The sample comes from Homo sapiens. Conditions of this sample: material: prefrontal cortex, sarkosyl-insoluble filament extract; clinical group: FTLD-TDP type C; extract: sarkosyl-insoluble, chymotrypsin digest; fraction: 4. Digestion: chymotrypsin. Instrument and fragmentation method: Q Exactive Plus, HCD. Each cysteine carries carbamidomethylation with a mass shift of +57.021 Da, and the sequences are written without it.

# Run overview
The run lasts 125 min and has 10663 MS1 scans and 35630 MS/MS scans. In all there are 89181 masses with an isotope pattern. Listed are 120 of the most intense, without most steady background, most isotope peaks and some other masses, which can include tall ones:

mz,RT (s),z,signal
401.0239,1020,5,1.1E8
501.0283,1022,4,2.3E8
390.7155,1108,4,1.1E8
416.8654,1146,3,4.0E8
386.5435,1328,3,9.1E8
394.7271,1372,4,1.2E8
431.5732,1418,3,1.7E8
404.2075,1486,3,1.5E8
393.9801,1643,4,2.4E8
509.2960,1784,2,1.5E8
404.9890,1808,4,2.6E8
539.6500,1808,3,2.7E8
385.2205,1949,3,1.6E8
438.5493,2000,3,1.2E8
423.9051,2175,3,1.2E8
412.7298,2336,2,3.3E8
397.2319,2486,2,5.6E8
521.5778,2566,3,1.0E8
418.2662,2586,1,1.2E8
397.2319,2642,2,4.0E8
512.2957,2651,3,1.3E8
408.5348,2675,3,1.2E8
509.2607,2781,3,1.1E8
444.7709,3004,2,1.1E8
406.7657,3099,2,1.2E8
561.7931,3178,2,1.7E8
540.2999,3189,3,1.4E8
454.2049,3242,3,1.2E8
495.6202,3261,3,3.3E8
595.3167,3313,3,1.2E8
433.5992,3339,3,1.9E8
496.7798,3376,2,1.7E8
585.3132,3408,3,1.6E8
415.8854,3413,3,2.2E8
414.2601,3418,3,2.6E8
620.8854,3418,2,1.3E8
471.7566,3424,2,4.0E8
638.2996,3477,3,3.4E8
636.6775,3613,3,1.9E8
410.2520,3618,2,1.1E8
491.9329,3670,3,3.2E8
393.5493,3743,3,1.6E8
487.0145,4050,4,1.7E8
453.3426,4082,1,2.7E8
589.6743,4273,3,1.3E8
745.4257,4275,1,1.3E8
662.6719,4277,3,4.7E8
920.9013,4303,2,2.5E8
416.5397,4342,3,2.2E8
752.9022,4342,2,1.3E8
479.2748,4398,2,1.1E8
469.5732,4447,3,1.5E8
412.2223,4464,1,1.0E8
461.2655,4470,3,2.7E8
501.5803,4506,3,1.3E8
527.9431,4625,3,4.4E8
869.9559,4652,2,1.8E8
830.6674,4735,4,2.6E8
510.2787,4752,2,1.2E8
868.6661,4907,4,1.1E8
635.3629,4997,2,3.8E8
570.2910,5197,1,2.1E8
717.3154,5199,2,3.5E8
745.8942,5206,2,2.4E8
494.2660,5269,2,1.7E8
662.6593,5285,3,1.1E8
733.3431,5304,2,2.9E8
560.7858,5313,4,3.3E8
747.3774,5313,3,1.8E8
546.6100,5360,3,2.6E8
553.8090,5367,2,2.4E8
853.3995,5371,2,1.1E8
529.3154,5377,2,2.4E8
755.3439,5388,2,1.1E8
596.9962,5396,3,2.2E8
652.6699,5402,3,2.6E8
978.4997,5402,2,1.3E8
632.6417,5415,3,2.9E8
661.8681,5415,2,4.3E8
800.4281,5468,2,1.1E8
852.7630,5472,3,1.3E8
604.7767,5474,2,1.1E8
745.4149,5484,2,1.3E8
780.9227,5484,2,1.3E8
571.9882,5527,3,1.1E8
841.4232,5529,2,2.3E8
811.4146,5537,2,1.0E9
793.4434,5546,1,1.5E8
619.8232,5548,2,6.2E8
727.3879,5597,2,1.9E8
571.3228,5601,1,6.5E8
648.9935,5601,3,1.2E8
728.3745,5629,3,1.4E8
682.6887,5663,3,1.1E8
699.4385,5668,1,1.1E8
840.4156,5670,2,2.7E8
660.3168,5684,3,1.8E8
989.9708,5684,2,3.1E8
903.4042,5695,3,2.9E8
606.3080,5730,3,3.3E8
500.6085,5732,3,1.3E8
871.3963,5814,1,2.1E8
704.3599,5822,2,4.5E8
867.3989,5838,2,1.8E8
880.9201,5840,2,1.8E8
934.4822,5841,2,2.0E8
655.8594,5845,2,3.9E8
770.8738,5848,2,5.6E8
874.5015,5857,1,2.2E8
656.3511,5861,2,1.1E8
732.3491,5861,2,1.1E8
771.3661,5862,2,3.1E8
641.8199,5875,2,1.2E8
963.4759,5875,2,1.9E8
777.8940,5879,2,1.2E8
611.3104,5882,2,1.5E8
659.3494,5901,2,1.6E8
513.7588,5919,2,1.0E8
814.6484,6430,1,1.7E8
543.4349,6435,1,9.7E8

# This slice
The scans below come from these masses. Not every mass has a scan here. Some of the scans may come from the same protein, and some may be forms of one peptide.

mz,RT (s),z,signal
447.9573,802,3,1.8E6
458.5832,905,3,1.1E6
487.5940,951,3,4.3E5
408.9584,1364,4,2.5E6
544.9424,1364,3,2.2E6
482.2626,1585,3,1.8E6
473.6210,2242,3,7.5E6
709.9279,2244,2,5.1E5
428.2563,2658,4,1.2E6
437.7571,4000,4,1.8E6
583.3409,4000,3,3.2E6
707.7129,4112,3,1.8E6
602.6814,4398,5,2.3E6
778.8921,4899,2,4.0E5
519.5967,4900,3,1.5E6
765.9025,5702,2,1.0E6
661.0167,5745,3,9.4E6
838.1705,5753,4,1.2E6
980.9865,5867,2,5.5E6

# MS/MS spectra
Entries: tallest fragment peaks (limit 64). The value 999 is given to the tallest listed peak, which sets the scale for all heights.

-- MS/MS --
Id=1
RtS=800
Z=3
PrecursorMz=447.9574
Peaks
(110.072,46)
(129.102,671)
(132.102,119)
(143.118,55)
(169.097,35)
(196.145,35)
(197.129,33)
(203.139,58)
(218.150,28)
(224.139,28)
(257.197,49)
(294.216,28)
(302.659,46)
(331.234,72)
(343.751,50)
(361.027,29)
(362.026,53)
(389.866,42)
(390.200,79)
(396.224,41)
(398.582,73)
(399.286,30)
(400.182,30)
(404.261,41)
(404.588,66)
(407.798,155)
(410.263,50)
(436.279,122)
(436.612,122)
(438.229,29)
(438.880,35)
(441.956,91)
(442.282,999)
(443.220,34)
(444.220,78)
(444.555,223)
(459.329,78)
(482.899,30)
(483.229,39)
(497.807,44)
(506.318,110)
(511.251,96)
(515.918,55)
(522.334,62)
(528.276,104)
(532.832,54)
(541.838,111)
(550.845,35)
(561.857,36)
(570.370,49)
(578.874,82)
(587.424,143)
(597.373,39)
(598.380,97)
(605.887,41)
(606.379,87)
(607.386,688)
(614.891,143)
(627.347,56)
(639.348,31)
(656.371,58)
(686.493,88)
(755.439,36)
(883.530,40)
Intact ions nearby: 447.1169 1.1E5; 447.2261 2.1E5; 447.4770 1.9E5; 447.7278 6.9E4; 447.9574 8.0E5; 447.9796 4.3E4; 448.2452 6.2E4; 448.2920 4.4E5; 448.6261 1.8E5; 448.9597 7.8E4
Labelled peaks: [(132.102, "y1"), (169.097, "b2-17"), (203.139, "y2"), (257.197, "internal-KK"), (294.216, "y5(2+)"), (331.234, "y3"), (343.751, "y6(2+)"), (396.224, "b4-17"), (399.286, "y7-17(2+)"), (400.182, "internal-GLND"), (407.798, "y7(2+)"), (441.956, "precursor-18(3+)"), (442.282, "precursor-17(3+)"), (459.329, "y4"), (497.807, "b9-17(2+)"), (506.318, "b9(2+)"), (511.251, "b5-17"), (522.334, "y9(2+)"), (528.276, "b5"), (561.857, "b10-17(2+)"), (570.370, "b10(2+)"), (578.874, "y10(2+)"), (587.424, "y5"), (597.373, "b11-17(2+)"), (598.380, "y11-18(2+)"), (605.887, "b11(2+)"), (607.386, "y11(2+)"), (639.348, "b6-17"), (656.371, "b6"), (686.493, "y6"), (755.439, "b7"), (883.530, "b8")]
Putative peptide: KGLNDKVKKKAL, almost certain

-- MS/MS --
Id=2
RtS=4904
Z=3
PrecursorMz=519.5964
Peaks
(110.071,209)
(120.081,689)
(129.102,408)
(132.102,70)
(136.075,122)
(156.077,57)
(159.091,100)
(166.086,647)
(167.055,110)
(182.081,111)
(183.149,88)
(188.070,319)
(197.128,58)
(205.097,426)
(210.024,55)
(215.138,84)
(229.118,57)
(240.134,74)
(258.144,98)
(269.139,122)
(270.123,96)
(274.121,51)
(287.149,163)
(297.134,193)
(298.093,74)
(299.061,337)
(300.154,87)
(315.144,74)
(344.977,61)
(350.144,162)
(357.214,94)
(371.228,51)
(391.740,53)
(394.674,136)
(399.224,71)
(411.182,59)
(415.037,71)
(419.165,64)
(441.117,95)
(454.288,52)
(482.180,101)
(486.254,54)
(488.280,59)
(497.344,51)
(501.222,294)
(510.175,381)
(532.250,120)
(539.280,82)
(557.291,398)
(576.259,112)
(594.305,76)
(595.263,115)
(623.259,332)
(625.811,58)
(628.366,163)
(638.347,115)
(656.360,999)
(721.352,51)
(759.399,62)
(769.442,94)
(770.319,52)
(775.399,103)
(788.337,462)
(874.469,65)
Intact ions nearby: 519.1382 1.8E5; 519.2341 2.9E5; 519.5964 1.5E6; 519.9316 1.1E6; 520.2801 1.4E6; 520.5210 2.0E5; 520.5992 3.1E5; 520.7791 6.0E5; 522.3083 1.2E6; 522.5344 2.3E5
Labelled peaks: [(110.071, "Imm-H"), (120.081, "Imm-F"), (166.086, "y1"), (229.118, "internal-EV"), (240.134, "b2-18"), (258.144, "b2"), (274.121, "internal-CI"), (300.154, "internal-VEA"), (350.144, "internal-PDH"), (357.214, "b3"), (394.674, "y6(2+)"), (399.224, "internal-VEAV"), (411.182, "internal-HCI"), (486.254, "b4"), (510.175, "internal-PDHC"), (539.280, "b5-18"), (557.291, "b5"), (576.259, "y4"), (623.259, "internal-PDHCI"), (628.366, "a6"), (638.347, "b6-18"), (656.360, "b6"), (769.442, "b7"), (788.337, "y6")]
Putative peptide: KEVEAVIPDHCIF, almost certain

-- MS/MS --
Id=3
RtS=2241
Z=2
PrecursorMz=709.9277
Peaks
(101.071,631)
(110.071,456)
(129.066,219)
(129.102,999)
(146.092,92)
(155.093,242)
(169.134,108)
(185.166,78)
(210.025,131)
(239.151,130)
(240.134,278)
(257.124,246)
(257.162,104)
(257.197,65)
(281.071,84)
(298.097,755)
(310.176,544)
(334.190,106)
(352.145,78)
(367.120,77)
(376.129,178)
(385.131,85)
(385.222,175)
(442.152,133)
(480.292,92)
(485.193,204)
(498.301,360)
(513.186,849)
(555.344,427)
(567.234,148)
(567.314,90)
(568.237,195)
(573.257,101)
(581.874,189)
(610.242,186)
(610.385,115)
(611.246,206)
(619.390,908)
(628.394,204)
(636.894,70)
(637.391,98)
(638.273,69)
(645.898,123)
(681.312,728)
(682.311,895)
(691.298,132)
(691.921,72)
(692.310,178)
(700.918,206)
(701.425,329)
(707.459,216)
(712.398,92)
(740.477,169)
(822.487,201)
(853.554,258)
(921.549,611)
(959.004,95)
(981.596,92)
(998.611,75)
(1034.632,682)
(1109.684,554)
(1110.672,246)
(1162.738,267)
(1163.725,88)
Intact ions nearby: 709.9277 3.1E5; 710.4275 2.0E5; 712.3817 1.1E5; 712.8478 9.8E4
Labelled peaks: [(101.071, "a2"), (129.066, "b2"), (257.124, "b3"), (257.162, "internal-QK"), (257.197, "internal-KK"), (310.176, "y2"), (385.222, "b4"), (480.292, "b5-18"), (498.301, "b5"), (555.344, "b10(2+)"), (581.874, "y9(2+)"), (610.385, "b11-18(2+)"), (619.390, "b11(2+)"), (636.894, "y10-18(2+)"), (637.391, "y10-17(2+)"), (645.898, "y10(2+)"), (700.918, "precursor-18(2+)"), (701.425, "precursor-17(2+)"), (707.459, "y5"), (712.398, "b7"), (822.487, "y6"), (921.549, "y7"), (981.596, "b9"), (1034.632, "y8"), (1109.684, "b10"), (1162.738, "y9")]
Putative peptide: GAQKIVDRLKKY, almost certain

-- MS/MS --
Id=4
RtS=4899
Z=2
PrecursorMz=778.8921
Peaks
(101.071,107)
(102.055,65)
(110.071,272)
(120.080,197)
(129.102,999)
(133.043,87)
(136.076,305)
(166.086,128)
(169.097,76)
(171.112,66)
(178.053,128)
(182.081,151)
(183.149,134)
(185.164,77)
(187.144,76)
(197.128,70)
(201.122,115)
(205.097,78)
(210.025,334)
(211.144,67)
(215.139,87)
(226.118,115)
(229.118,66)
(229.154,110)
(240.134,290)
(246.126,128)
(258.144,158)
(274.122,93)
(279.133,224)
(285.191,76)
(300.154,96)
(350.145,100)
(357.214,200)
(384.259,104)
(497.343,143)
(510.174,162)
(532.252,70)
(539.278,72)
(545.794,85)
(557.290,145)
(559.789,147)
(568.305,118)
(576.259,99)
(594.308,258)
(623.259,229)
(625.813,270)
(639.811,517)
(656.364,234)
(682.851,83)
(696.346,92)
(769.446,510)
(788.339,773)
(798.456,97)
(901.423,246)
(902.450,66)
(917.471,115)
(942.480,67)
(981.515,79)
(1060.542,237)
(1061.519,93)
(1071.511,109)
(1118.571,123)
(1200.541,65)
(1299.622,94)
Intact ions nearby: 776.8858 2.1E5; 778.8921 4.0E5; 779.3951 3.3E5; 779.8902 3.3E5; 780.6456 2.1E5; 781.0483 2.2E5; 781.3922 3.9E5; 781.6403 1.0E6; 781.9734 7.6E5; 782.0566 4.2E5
The same neutral mass as scan 2, in a different charge state and at about the same time. The peaks in common include scan 2's b2, b3, b5, b6, b7, y1, y4 and y6.
Labelled peaks: [(102.055, "Imm-E"), (110.071, "Imm-H"), (120.080, "Imm-F"), (133.043, "Imm-C(cam)"), (166.086, "y1"), (171.112, "internal-AV"), (183.149, "internal-IP-28"), (201.122, "internal-EV-28"), (211.144, "internal-IP"), (229.118, "internal-EV"), (240.134, "b2-18"), (246.126, "internal-CI-28"), (258.144, "b2"), (274.122, "internal-CI"), (300.154, "internal-VEA"), (350.145, "internal-PDH"), (357.214, "b3"), (510.174, "internal-PDHC"), (539.278, "b5-18"), (557.290, "b5"), (559.789, "b10(2+)"), (576.259, "y4"), (623.259, "internal-PDHCI"), (639.811, "b11(2+)"), (656.364, "b6"), (696.346, "b12(2+)"), (769.446, "b7"), (788.339, "y6"), (901.423, "y7"), (981.515, "b9"), (1071.511, "y9"), (1118.571, "b10"), (1299.622, "y11")]
Putative peptide: KEVEAVIPDHCIF, almost certain

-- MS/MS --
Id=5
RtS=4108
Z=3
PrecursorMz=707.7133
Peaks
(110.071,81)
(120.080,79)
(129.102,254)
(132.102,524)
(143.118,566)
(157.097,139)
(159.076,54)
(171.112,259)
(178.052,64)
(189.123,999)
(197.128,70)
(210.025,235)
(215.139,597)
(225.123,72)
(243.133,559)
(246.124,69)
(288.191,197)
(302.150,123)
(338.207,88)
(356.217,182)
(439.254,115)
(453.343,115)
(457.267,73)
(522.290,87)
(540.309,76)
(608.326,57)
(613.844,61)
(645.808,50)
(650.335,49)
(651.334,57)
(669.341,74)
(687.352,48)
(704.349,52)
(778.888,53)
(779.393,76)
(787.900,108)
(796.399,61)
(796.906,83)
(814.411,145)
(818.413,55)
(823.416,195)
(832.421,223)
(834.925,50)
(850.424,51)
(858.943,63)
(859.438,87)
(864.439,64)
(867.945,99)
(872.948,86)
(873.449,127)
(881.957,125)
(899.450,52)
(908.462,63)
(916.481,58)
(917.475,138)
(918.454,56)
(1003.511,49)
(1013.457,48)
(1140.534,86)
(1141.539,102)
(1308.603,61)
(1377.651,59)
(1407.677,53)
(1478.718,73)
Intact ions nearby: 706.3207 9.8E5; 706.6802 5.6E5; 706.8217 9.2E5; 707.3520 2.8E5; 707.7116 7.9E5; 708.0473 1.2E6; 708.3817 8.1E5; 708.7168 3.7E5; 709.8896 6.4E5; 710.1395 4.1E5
Labelled peaks: [(129.102, "internal-VG-28"), (132.102, "y1"), (157.097, "internal-VG"), (159.076, "internal-SA"), (171.112, "y2-18"), (189.123, "y2"), (215.139, "a2"), (225.123, "b2-18"), (243.133, "b2"), (288.191, "y3"), (338.207, "b3-18"), (356.217, "b3"), (439.254, "b4-18"), (457.267, "b4"), (669.341, "b6-18"), (687.352, "b6"), (787.900, "b15-18(2+)"), (796.906, "b15(2+)"), (823.416, "b16-18(2+)"), (832.421, "b16(2+)"), (872.948, "b17-18(2+)"), (873.449, "b17-17(2+)"), (881.957, "b17(2+)"), (908.462, "b18-18(2+)"), (917.475, "b18(2+)")]
Putative peptide: EIITTEKTSKDTSASAVAVGL, almost certain

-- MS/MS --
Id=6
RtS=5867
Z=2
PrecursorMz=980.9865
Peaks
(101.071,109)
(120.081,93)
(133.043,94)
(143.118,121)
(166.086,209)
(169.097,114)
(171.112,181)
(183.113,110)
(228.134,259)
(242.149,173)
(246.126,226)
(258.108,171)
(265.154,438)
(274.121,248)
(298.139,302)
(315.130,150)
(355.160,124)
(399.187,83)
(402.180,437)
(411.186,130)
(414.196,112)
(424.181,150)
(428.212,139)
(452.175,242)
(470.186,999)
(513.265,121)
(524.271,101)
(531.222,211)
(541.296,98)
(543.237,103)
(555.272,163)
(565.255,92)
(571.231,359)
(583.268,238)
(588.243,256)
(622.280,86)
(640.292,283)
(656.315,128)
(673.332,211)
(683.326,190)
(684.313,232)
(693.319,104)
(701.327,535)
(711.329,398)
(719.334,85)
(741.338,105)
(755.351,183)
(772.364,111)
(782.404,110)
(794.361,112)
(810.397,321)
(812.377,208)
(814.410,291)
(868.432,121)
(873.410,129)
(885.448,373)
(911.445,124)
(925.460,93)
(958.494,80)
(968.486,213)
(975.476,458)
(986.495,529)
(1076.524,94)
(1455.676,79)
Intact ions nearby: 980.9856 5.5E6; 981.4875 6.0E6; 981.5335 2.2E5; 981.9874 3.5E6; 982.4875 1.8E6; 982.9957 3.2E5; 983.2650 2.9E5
Labelled peaks: [(101.071, "Imm-Q"), (120.081, "Imm-F"), (133.043, "a1"), (143.118, "internal-GI-28"), (166.086, "y1"), (169.097, "internal-PA"), (171.112, "internal-GI"), (228.134, "internal-GAV"), (242.149, "internal-LQ"), (246.126, "a2"), (258.108, "internal-QE"), (265.154, "y2"), (274.121, "b2"), (298.139, "internal-PAE"), (315.130, "internal-QEG"), (355.160, "internal-PAEG"), (399.187, "internal-TPAE"), (402.180, "b3"), (428.212, "internal-LQEG"), (470.186, "internal-PAEGD"), (531.222, "b4"), (583.268, "internal-PAEGDI"), (588.243, "b5"), (673.332, "a6"), (701.327, "b6"), (814.410, "b7"), (885.448, "b8"), (958.494, "a9"), (968.486, "b9-18"), (975.476, "y10"), (986.495, "b9"), (1076.524, "y11"), (1455.676, "b14")]
Putative peptide: CLQEGILATPAEGDIGAVF, almost certain

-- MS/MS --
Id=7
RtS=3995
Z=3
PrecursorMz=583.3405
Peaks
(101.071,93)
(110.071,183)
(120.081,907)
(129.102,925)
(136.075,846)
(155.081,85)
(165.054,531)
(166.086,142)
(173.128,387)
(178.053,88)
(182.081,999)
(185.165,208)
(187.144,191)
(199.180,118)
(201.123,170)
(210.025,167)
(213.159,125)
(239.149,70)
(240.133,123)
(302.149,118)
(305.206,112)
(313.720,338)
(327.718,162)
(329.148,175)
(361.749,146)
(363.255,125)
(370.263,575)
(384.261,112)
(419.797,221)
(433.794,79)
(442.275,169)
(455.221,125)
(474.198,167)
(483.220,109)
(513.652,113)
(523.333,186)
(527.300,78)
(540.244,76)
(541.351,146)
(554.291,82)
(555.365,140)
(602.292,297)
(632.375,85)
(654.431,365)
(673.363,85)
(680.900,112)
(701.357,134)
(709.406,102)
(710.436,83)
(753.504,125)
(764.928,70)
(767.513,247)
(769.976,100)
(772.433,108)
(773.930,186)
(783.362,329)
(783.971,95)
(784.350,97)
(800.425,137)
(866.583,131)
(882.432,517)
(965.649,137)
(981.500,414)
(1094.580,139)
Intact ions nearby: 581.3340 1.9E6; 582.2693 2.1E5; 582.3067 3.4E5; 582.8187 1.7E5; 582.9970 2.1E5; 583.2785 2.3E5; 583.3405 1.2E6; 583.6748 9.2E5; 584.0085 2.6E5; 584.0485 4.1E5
Labelled peaks: [(101.071, "Imm-Q"), (120.081, "b2-18(2+)"), (136.075, "Imm-Y"), (155.081, "internal-GP"), (182.081, "y1"), (185.165, "internal-VI-28"), (213.159, "internal-VI"), (239.149, "b2-18"), (240.133, "b2-17"), (302.149, "internal-PGF"), (327.718, "b6(2+)"), (329.148, "y2"), (384.261, "b7(2+)"), (433.794, "b8(2+)"), (442.275, "b4"), (483.220, "y4"), (523.333, "b5-18"), (540.244, "y5"), (541.351, "b5"), (654.431, "b6"), (709.406, "y13-17(2+)"), (710.436, "b14(2+)"), (767.513, "b7"), (783.362, "y7"), (783.971, "b15(2+)"), (866.583, "b8"), (882.432, "y8"), (965.649, "b9"), (981.500, "y9"), (1094.580, "y10")]
Putative peptide: KQGKVIIVVKDGPGFY, almost certain

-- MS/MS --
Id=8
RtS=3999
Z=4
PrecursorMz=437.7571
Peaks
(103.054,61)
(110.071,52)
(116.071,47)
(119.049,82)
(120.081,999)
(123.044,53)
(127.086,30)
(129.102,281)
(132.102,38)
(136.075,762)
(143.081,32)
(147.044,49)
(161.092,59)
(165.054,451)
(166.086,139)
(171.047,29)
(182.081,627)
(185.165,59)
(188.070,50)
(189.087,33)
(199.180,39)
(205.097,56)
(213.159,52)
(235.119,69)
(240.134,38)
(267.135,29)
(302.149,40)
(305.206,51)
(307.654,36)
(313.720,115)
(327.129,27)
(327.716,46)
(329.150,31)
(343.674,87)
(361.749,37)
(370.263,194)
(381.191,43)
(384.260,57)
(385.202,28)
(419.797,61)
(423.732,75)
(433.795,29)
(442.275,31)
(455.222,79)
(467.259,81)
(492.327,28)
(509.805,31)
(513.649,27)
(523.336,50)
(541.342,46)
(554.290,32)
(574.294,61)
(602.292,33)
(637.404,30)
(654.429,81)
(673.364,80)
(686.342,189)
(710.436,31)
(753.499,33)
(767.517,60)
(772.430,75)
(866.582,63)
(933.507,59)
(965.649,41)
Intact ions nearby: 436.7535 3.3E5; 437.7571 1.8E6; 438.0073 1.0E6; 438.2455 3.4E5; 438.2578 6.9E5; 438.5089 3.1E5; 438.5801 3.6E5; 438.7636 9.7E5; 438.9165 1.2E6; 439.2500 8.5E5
The same neutral mass as scan 7, in a different charge state and at about the same time. Recurring here: that scan's b7, b7(2+), b8, b8(2+), b9, b14(2+), y1 and y2.
Labelled peaks: [(120.081, "b2-18(2+)"), (136.075, "Imm-Y"), (182.081, "y1"), (185.165, "internal-VI-28"), (205.097, "internal-GF"), (213.159, "internal-VI"), (240.134, "b2-17"), (302.149, "internal-PGF"), (327.129, "internal-DGPG"), (327.716, "b6(2+)"), (329.150, "y2"), (384.260, "b7(2+)"), (433.795, "b8(2+)"), (442.275, "b4"), (523.336, "b5-18"), (541.342, "b5"), (637.404, "b6-17"), (654.429, "b6"), (710.436, "b14(2+)"), (767.517, "b7"), (866.582, "b8"), (965.649, "b9")]
Putative peptide: KQGKVIIVVKDGPGFY, almost certain

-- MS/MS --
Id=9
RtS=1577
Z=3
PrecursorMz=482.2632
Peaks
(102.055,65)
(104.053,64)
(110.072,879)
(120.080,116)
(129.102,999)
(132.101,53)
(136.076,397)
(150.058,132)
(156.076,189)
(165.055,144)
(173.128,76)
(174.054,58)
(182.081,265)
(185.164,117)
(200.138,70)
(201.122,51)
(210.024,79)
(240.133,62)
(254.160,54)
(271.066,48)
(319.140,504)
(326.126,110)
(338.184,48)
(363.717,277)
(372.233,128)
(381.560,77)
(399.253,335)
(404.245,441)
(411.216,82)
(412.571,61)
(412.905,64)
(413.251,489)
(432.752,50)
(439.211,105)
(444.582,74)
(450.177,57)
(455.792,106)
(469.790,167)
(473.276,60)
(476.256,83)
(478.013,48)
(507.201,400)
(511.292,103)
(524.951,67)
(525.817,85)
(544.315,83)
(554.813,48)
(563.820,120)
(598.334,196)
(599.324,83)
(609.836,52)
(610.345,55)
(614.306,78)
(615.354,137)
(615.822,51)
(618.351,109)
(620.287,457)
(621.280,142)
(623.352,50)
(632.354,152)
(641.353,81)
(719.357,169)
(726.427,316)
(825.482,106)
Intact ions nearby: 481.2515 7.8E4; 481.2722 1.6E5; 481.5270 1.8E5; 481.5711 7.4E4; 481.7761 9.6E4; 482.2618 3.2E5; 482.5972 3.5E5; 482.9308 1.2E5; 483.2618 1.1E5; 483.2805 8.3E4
Labelled peaks: [(102.055, "Imm-E"), (104.053, "Imm-M"), (110.072, "Imm-H"), (136.076, "Imm-Y"), (182.081, "y1"), (254.160, "internal-RP"), (319.140, "y2"), (326.126, "internal-GMH"), (363.717, "b6(2+)"), (372.233, "b3"), (404.245, "b7-18(2+)"), (413.251, "b7(2+)"), (439.211, "internal-IGMH"), (450.177, "y3"), (469.790, "b8(2+)"), (476.256, "precursor-18(3+)"), (507.201, "y4"), (554.813, "b10-18(2+)"), (563.820, "b10(2+)"), (598.334, "b5"), (620.287, "y5"), (623.352, "b11-18(2+)"), (632.354, "b11(2+)"), (719.357, "y6"), (726.427, "b6")]
Putative peptide: SKRPEKVIGMHY, almost certain

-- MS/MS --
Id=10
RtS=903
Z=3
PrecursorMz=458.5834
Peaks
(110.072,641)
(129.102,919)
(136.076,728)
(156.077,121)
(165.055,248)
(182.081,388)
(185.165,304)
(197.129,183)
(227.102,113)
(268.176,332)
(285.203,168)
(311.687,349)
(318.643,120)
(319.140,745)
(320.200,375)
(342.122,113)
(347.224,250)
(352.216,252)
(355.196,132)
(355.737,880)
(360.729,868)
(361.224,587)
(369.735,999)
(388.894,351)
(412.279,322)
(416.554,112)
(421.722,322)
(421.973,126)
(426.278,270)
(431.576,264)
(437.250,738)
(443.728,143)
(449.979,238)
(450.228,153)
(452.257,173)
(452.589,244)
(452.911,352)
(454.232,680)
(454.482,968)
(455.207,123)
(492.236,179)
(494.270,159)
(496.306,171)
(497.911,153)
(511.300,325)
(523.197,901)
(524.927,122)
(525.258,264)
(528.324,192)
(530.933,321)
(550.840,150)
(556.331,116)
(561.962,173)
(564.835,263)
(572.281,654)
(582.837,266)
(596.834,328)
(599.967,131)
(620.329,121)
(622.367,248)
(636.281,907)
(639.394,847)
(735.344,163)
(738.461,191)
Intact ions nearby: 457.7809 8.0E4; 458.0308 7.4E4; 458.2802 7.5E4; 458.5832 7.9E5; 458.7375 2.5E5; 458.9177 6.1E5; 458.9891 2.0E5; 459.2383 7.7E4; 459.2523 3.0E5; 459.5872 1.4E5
Compared with scan 9, this peptide measures about 71.04 Da lighter. Shared peaks include that scan's y1 and y2. Shifted by that mass, divided by the ion's charge: that scan's b11(2+) to 596.834 (b10(2+) here).
Labelled peaks: [(110.072, "Imm-H"), (136.076, "Imm-Y"), (182.081, "y1"), (227.102, "internal-PE"), (268.176, "b2-17"), (285.203, "b2"), (311.687, "b5-17(2+)"), (318.643, "y5(2+)"), (319.140, "y2"), (320.200, "b5(2+)"), (342.122, "internal-GM(ox)H"), (355.196, "internal-PEK"), (360.729, "b6-18(2+)"), (361.224, "b6-17(2+)"), (369.735, "b6(2+)"), (426.278, "b7(2+)"), (437.250, "precursor-64(3+)"), (452.911, "precursor-17(3+)"), (455.207, "internal-IGM(ox)H"), (494.270, "b4-17"), (511.300, "b4"), (523.197, "y4"), (572.281, "y5-64"), (596.834, "b10(2+)"), (622.367, "b5-17"), (636.281, "y5"), (639.394, "b5"), (735.344, "y6"), (738.461, "b6")]
Putative peptide: KRPEKVIGM(ox)HY, almost certain

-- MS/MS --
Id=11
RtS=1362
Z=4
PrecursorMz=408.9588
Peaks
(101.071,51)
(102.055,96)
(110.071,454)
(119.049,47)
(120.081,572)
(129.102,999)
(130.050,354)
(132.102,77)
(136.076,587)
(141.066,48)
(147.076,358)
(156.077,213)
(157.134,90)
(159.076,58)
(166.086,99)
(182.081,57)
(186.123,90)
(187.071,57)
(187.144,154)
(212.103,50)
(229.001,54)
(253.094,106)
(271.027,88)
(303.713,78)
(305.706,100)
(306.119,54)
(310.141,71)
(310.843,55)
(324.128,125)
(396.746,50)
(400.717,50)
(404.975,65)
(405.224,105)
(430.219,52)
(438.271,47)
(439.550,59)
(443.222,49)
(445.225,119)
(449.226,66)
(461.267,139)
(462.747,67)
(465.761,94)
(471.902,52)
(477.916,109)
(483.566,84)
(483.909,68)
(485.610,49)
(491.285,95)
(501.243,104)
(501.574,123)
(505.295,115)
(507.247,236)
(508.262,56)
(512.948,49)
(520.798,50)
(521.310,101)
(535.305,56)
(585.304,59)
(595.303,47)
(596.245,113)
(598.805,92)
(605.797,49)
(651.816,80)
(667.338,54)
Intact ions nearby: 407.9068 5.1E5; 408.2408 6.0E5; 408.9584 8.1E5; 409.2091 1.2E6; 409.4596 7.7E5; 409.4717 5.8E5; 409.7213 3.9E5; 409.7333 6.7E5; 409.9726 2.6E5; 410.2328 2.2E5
Labelled peaks: [(101.071, "Imm-Q"), (110.071, "Imm-H"), (120.081, "Imm-F"), (130.050, "y1-17"), (136.076, "Imm-Y"), (147.076, "y1"), (157.134, "a2"), (310.141, "y2"), (324.128, "internal-ADH"), (445.225, "y11(3+)"), (462.747, "y7(2+)"), (483.566, "y12(3+)"), (507.247, "y13(3+)"), (585.304, "y4"), (598.805, "y10(2+)"), (667.338, "y11(2+)")]
Putative peptide: LADHANSPNKKFYQ, almost certain

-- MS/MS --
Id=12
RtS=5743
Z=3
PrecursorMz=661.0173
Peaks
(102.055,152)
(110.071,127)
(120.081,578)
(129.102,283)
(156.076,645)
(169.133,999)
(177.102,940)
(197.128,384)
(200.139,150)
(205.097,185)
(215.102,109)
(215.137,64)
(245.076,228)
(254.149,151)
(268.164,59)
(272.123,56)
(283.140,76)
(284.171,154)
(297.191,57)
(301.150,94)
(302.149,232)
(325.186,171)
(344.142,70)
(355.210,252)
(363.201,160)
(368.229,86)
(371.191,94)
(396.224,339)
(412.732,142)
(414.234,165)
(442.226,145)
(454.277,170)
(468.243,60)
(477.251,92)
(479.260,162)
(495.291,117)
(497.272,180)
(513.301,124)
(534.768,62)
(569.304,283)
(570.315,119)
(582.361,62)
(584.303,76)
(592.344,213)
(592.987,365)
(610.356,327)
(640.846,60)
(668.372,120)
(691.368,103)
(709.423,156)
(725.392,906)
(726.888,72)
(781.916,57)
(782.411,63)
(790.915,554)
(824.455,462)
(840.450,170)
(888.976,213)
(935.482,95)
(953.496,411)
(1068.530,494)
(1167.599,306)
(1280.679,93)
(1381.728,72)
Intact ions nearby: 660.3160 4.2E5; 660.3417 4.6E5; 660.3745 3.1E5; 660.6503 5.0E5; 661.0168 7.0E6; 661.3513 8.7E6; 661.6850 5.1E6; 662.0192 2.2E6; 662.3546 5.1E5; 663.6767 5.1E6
Labelled peaks: [(102.055, "Imm-E"), (110.071, "Imm-H"), (120.081, "Imm-F"), (156.076, "y1"), (169.133, "internal-PV-28"), (177.102, "a2"), (197.128, "internal-PV"), (200.139, "internal-AK"), (205.097, "b2"), (215.102, "internal-VD"), (215.137, "internal-TL"), (245.076, "internal-DE"), (254.149, "internal-PVG"), (272.123, "internal-GVD"), (284.171, "y2"), (301.150, "internal-GAAT"), (302.149, "b3"), (325.186, "internal-PVGA"), (344.142, "internal-VDE"), (355.210, "y3"), (363.201, "y7(2+)"), (371.191, "internal-VGVD"), (396.224, "internal-PVGAA"), (412.732, "y8(2+)"), (414.234, "internal-DVAK"), (454.277, "y4"), (477.251, "y9(2+)"), (497.272, "internal-PVGAAT"), (534.768, "y10(2+)"), (569.304, "y5"), (584.303, "y11(2+)"), (592.987, "y18(3+)"), (640.846, "y12(2+)"), (668.372, "y6"), (691.368, "y13(2+)"), (725.392, "y7"), (726.888, "y14(2+)"), (781.916, "y16-18(2+)"), (782.411, "y16-18(2+) 13C"), (790.915, "y16(2+)"), (824.455, "y8"), (840.450, "y17(2+)"), (888.976, "y18(2+)"), (953.496, "y9"), (1068.530, "y10"), (1167.599, "y11"), (1280.679, "y12"), (1381.728, "y13")]
Putative peptide: GFPVGAATLVDEVGVDVAKH, almost certain

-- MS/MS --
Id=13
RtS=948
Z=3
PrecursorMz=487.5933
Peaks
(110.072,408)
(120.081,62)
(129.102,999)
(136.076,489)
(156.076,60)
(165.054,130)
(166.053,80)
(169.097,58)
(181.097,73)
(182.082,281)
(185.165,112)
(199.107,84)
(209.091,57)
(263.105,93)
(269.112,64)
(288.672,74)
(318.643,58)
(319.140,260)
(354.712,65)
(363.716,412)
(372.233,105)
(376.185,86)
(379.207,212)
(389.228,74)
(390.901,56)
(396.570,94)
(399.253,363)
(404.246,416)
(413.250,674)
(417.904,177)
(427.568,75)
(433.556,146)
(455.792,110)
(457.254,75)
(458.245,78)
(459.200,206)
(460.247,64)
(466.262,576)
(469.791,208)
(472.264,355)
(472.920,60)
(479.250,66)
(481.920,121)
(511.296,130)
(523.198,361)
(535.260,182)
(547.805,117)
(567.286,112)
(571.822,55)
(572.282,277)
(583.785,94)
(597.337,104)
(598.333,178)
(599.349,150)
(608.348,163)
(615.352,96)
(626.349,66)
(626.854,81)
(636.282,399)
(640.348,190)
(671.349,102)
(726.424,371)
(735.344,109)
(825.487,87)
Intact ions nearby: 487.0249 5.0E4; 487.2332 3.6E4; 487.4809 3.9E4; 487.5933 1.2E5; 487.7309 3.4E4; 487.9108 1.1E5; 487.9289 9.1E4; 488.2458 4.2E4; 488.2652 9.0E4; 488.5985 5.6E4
Against scan 9, this peptide measures about 15.99 Da heavier. Shared peaks include scan 9's b3, b5, b6, b6(2+), b7(2+), b8(2+), y1 and y2. Shifted by that mass, divided by the ion's charge: scan 9's b10(2+) to 571.822, b11(2+) to 640.348, y4 to 523.198, y5 to 636.282, y6 to 735.344.
Labelled peaks: [(110.072, "Imm-H"), (136.076, "Imm-Y"), (182.082, "y1"), (199.107, "b2-17"), (318.643, "y5(2+)"), (319.140, "y2"), (354.712, "b6-18(2+)"), (363.716, "b6(2+)"), (372.233, "b3"), (404.246, "b7-18(2+)"), (413.250, "b7(2+)"), (459.200, "y4-64"), (466.262, "precursor-64(3+)"), (469.791, "b8(2+)"), (481.920, "precursor-17(3+)"), (511.296, "internal-KRPE"), (523.198, "y4"), (571.822, "b10(2+)"), (572.282, "y5-64"), (598.333, "b5"), (636.282, "y5"), (640.348, "b11(2+)"), (671.349, "y6-64"), (726.424, "b6"), (735.344, "y6"), (825.487, "b7")]
Putative peptide: SKRPEKVIGM(ox)HY, almost certain

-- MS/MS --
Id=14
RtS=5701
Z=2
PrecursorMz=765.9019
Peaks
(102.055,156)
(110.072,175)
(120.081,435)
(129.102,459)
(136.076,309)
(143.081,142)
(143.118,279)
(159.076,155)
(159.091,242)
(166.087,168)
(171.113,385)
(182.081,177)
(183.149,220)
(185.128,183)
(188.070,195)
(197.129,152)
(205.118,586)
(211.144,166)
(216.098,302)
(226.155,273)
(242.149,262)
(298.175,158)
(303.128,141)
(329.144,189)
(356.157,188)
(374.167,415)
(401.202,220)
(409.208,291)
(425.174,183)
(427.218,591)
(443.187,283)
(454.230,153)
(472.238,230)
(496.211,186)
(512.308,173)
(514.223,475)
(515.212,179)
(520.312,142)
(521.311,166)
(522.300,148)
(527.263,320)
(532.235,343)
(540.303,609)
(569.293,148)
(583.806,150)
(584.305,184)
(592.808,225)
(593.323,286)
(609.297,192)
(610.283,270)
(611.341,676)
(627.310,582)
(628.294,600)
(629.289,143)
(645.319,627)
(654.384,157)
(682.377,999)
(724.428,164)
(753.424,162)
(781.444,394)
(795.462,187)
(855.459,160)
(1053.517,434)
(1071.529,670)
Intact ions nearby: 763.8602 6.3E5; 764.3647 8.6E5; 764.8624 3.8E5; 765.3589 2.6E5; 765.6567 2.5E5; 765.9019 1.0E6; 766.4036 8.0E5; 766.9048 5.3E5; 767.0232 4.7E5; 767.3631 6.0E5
Labelled peaks: [(102.055, "Imm-E"), (159.076, "b2"), (205.118, "y2"), (242.149, "internal-AAV"), (298.175, "internal-PIS"), (303.128, "internal-SNT"), (356.157, "b4-18"), (374.167, "b4"), (401.202, "internal-SEIA"), (427.218, "internal-PISE"), (443.187, "b5-18"), (514.223, "b6-18"), (515.212, "b6-17"), (532.235, "b6"), (540.303, "internal-PISEI"), (611.341, "internal-PISEIA"), (627.310, "b7-18"), (628.294, "b7-17"), (645.319, "b7"), (855.459, "b9"), (1053.517, "b11-18"), (1071.529, "b11")]
Putative peptide: ASNTSALPISEIAAVS, highly likely

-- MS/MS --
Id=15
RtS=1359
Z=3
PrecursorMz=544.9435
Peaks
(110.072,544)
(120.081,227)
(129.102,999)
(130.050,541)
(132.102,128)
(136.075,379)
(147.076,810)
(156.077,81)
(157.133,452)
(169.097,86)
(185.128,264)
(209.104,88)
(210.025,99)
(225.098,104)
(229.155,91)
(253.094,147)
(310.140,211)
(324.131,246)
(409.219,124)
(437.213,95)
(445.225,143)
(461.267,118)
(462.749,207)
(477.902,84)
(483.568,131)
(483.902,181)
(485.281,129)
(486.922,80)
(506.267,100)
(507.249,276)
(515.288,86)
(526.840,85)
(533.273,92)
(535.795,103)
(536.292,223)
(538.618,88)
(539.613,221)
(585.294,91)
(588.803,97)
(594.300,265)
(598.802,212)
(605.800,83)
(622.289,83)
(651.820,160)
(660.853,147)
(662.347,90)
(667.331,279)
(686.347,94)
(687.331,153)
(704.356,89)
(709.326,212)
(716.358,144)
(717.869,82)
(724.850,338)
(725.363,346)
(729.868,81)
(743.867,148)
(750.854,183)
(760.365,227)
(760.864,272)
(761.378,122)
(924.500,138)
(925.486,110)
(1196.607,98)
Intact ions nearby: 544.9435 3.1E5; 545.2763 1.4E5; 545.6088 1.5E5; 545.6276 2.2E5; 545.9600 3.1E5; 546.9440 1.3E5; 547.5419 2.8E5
The same neutral mass as scan 11, in a different charge state and at about the same time. Shared peaks include scan 11's y2, y4, y7(2+), y10(2+), y11(2+), y11(3+), y12(3+) and y13(3+).
Labelled peaks: [(110.072, "Imm-H"), (120.081, "Imm-F"), (130.050, "y1-17"), (136.075, "Imm-Y"), (147.076, "y1"), (157.133, "a2"), (185.128, "b2"), (209.104, "internal-HA"), (225.098, "internal-DH-28"), (253.094, "internal-DH"), (310.140, "y2"), (324.131, "internal-ADH"), (409.219, "a4"), (437.213, "b4"), (445.225, "y11(3+)"), (462.749, "y7(2+)"), (483.568, "y12(3+)"), (483.902, "y12(3+) 13C"), (506.267, "y8(2+)"), (507.249, "y13(3+)"), (585.294, "y4"), (588.803, "b11(2+)"), (594.300, "a6"), (598.802, "y10(2+)"), (622.289, "b6"), (662.347, "b12(2+)"), (667.331, "y11(2+)"), (709.326, "b7"), (724.850, "y12(2+)"), (743.867, "b13(2+)"), (760.365, "y13(2+)"), (760.864, "y13(2+) 13C"), (924.500, "y7"), (1196.607, "y10")]
Putative peptide: LADHANSPNKKFYQ, almost certain

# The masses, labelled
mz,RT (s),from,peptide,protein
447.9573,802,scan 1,KGLNDKVKKKAL,HADHA
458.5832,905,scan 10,KRPEKVIGM(ox)HY,HADHA
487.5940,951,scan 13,SKRPEKVIGM(ox)HY,HADHA
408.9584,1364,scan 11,LADHANSPNKKFYQ,HADHA
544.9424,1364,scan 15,LADHANSPNKKFYQ,HADHA
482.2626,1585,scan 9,SKRPEKVIGMHY,HADHA
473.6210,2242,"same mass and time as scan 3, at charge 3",GAQKIVDRLKKY,HADHA
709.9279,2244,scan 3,GAQKIVDRLKKY,HADHA
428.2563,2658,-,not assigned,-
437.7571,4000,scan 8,KQGKVIIVVKDGPGFY,HADHA
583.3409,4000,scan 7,KQGKVIIVVKDGPGFY,HADHA
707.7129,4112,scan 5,EIITTEKTSKDTSASAVAVGL,HADHA
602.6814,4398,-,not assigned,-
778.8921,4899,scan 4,KEVEAVIPDHCIF,HADHA
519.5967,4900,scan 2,KEVEAVIPDHCIF,HADHA
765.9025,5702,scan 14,ASNTSALPISEIAAVS,HADHA
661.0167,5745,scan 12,GFPVGAATLVDEVGVDVAKH,HADHA
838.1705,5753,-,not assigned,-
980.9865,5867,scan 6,CLQEGILATPAEGDIGAVF,HADHA

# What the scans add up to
- Scans 1, 2, 3, 4, 5, 6, 7, 8, 9, 10, 11, 12, 13, 14 and 15: 11 peptides of Trifunctional enzyme subunit alpha, mitochondrial (HADHA, P40939). These scans cover residues 406-417, 460-499, 510-546, 579-598, 688-706, 725-736 and 750-763 of its 763 residues.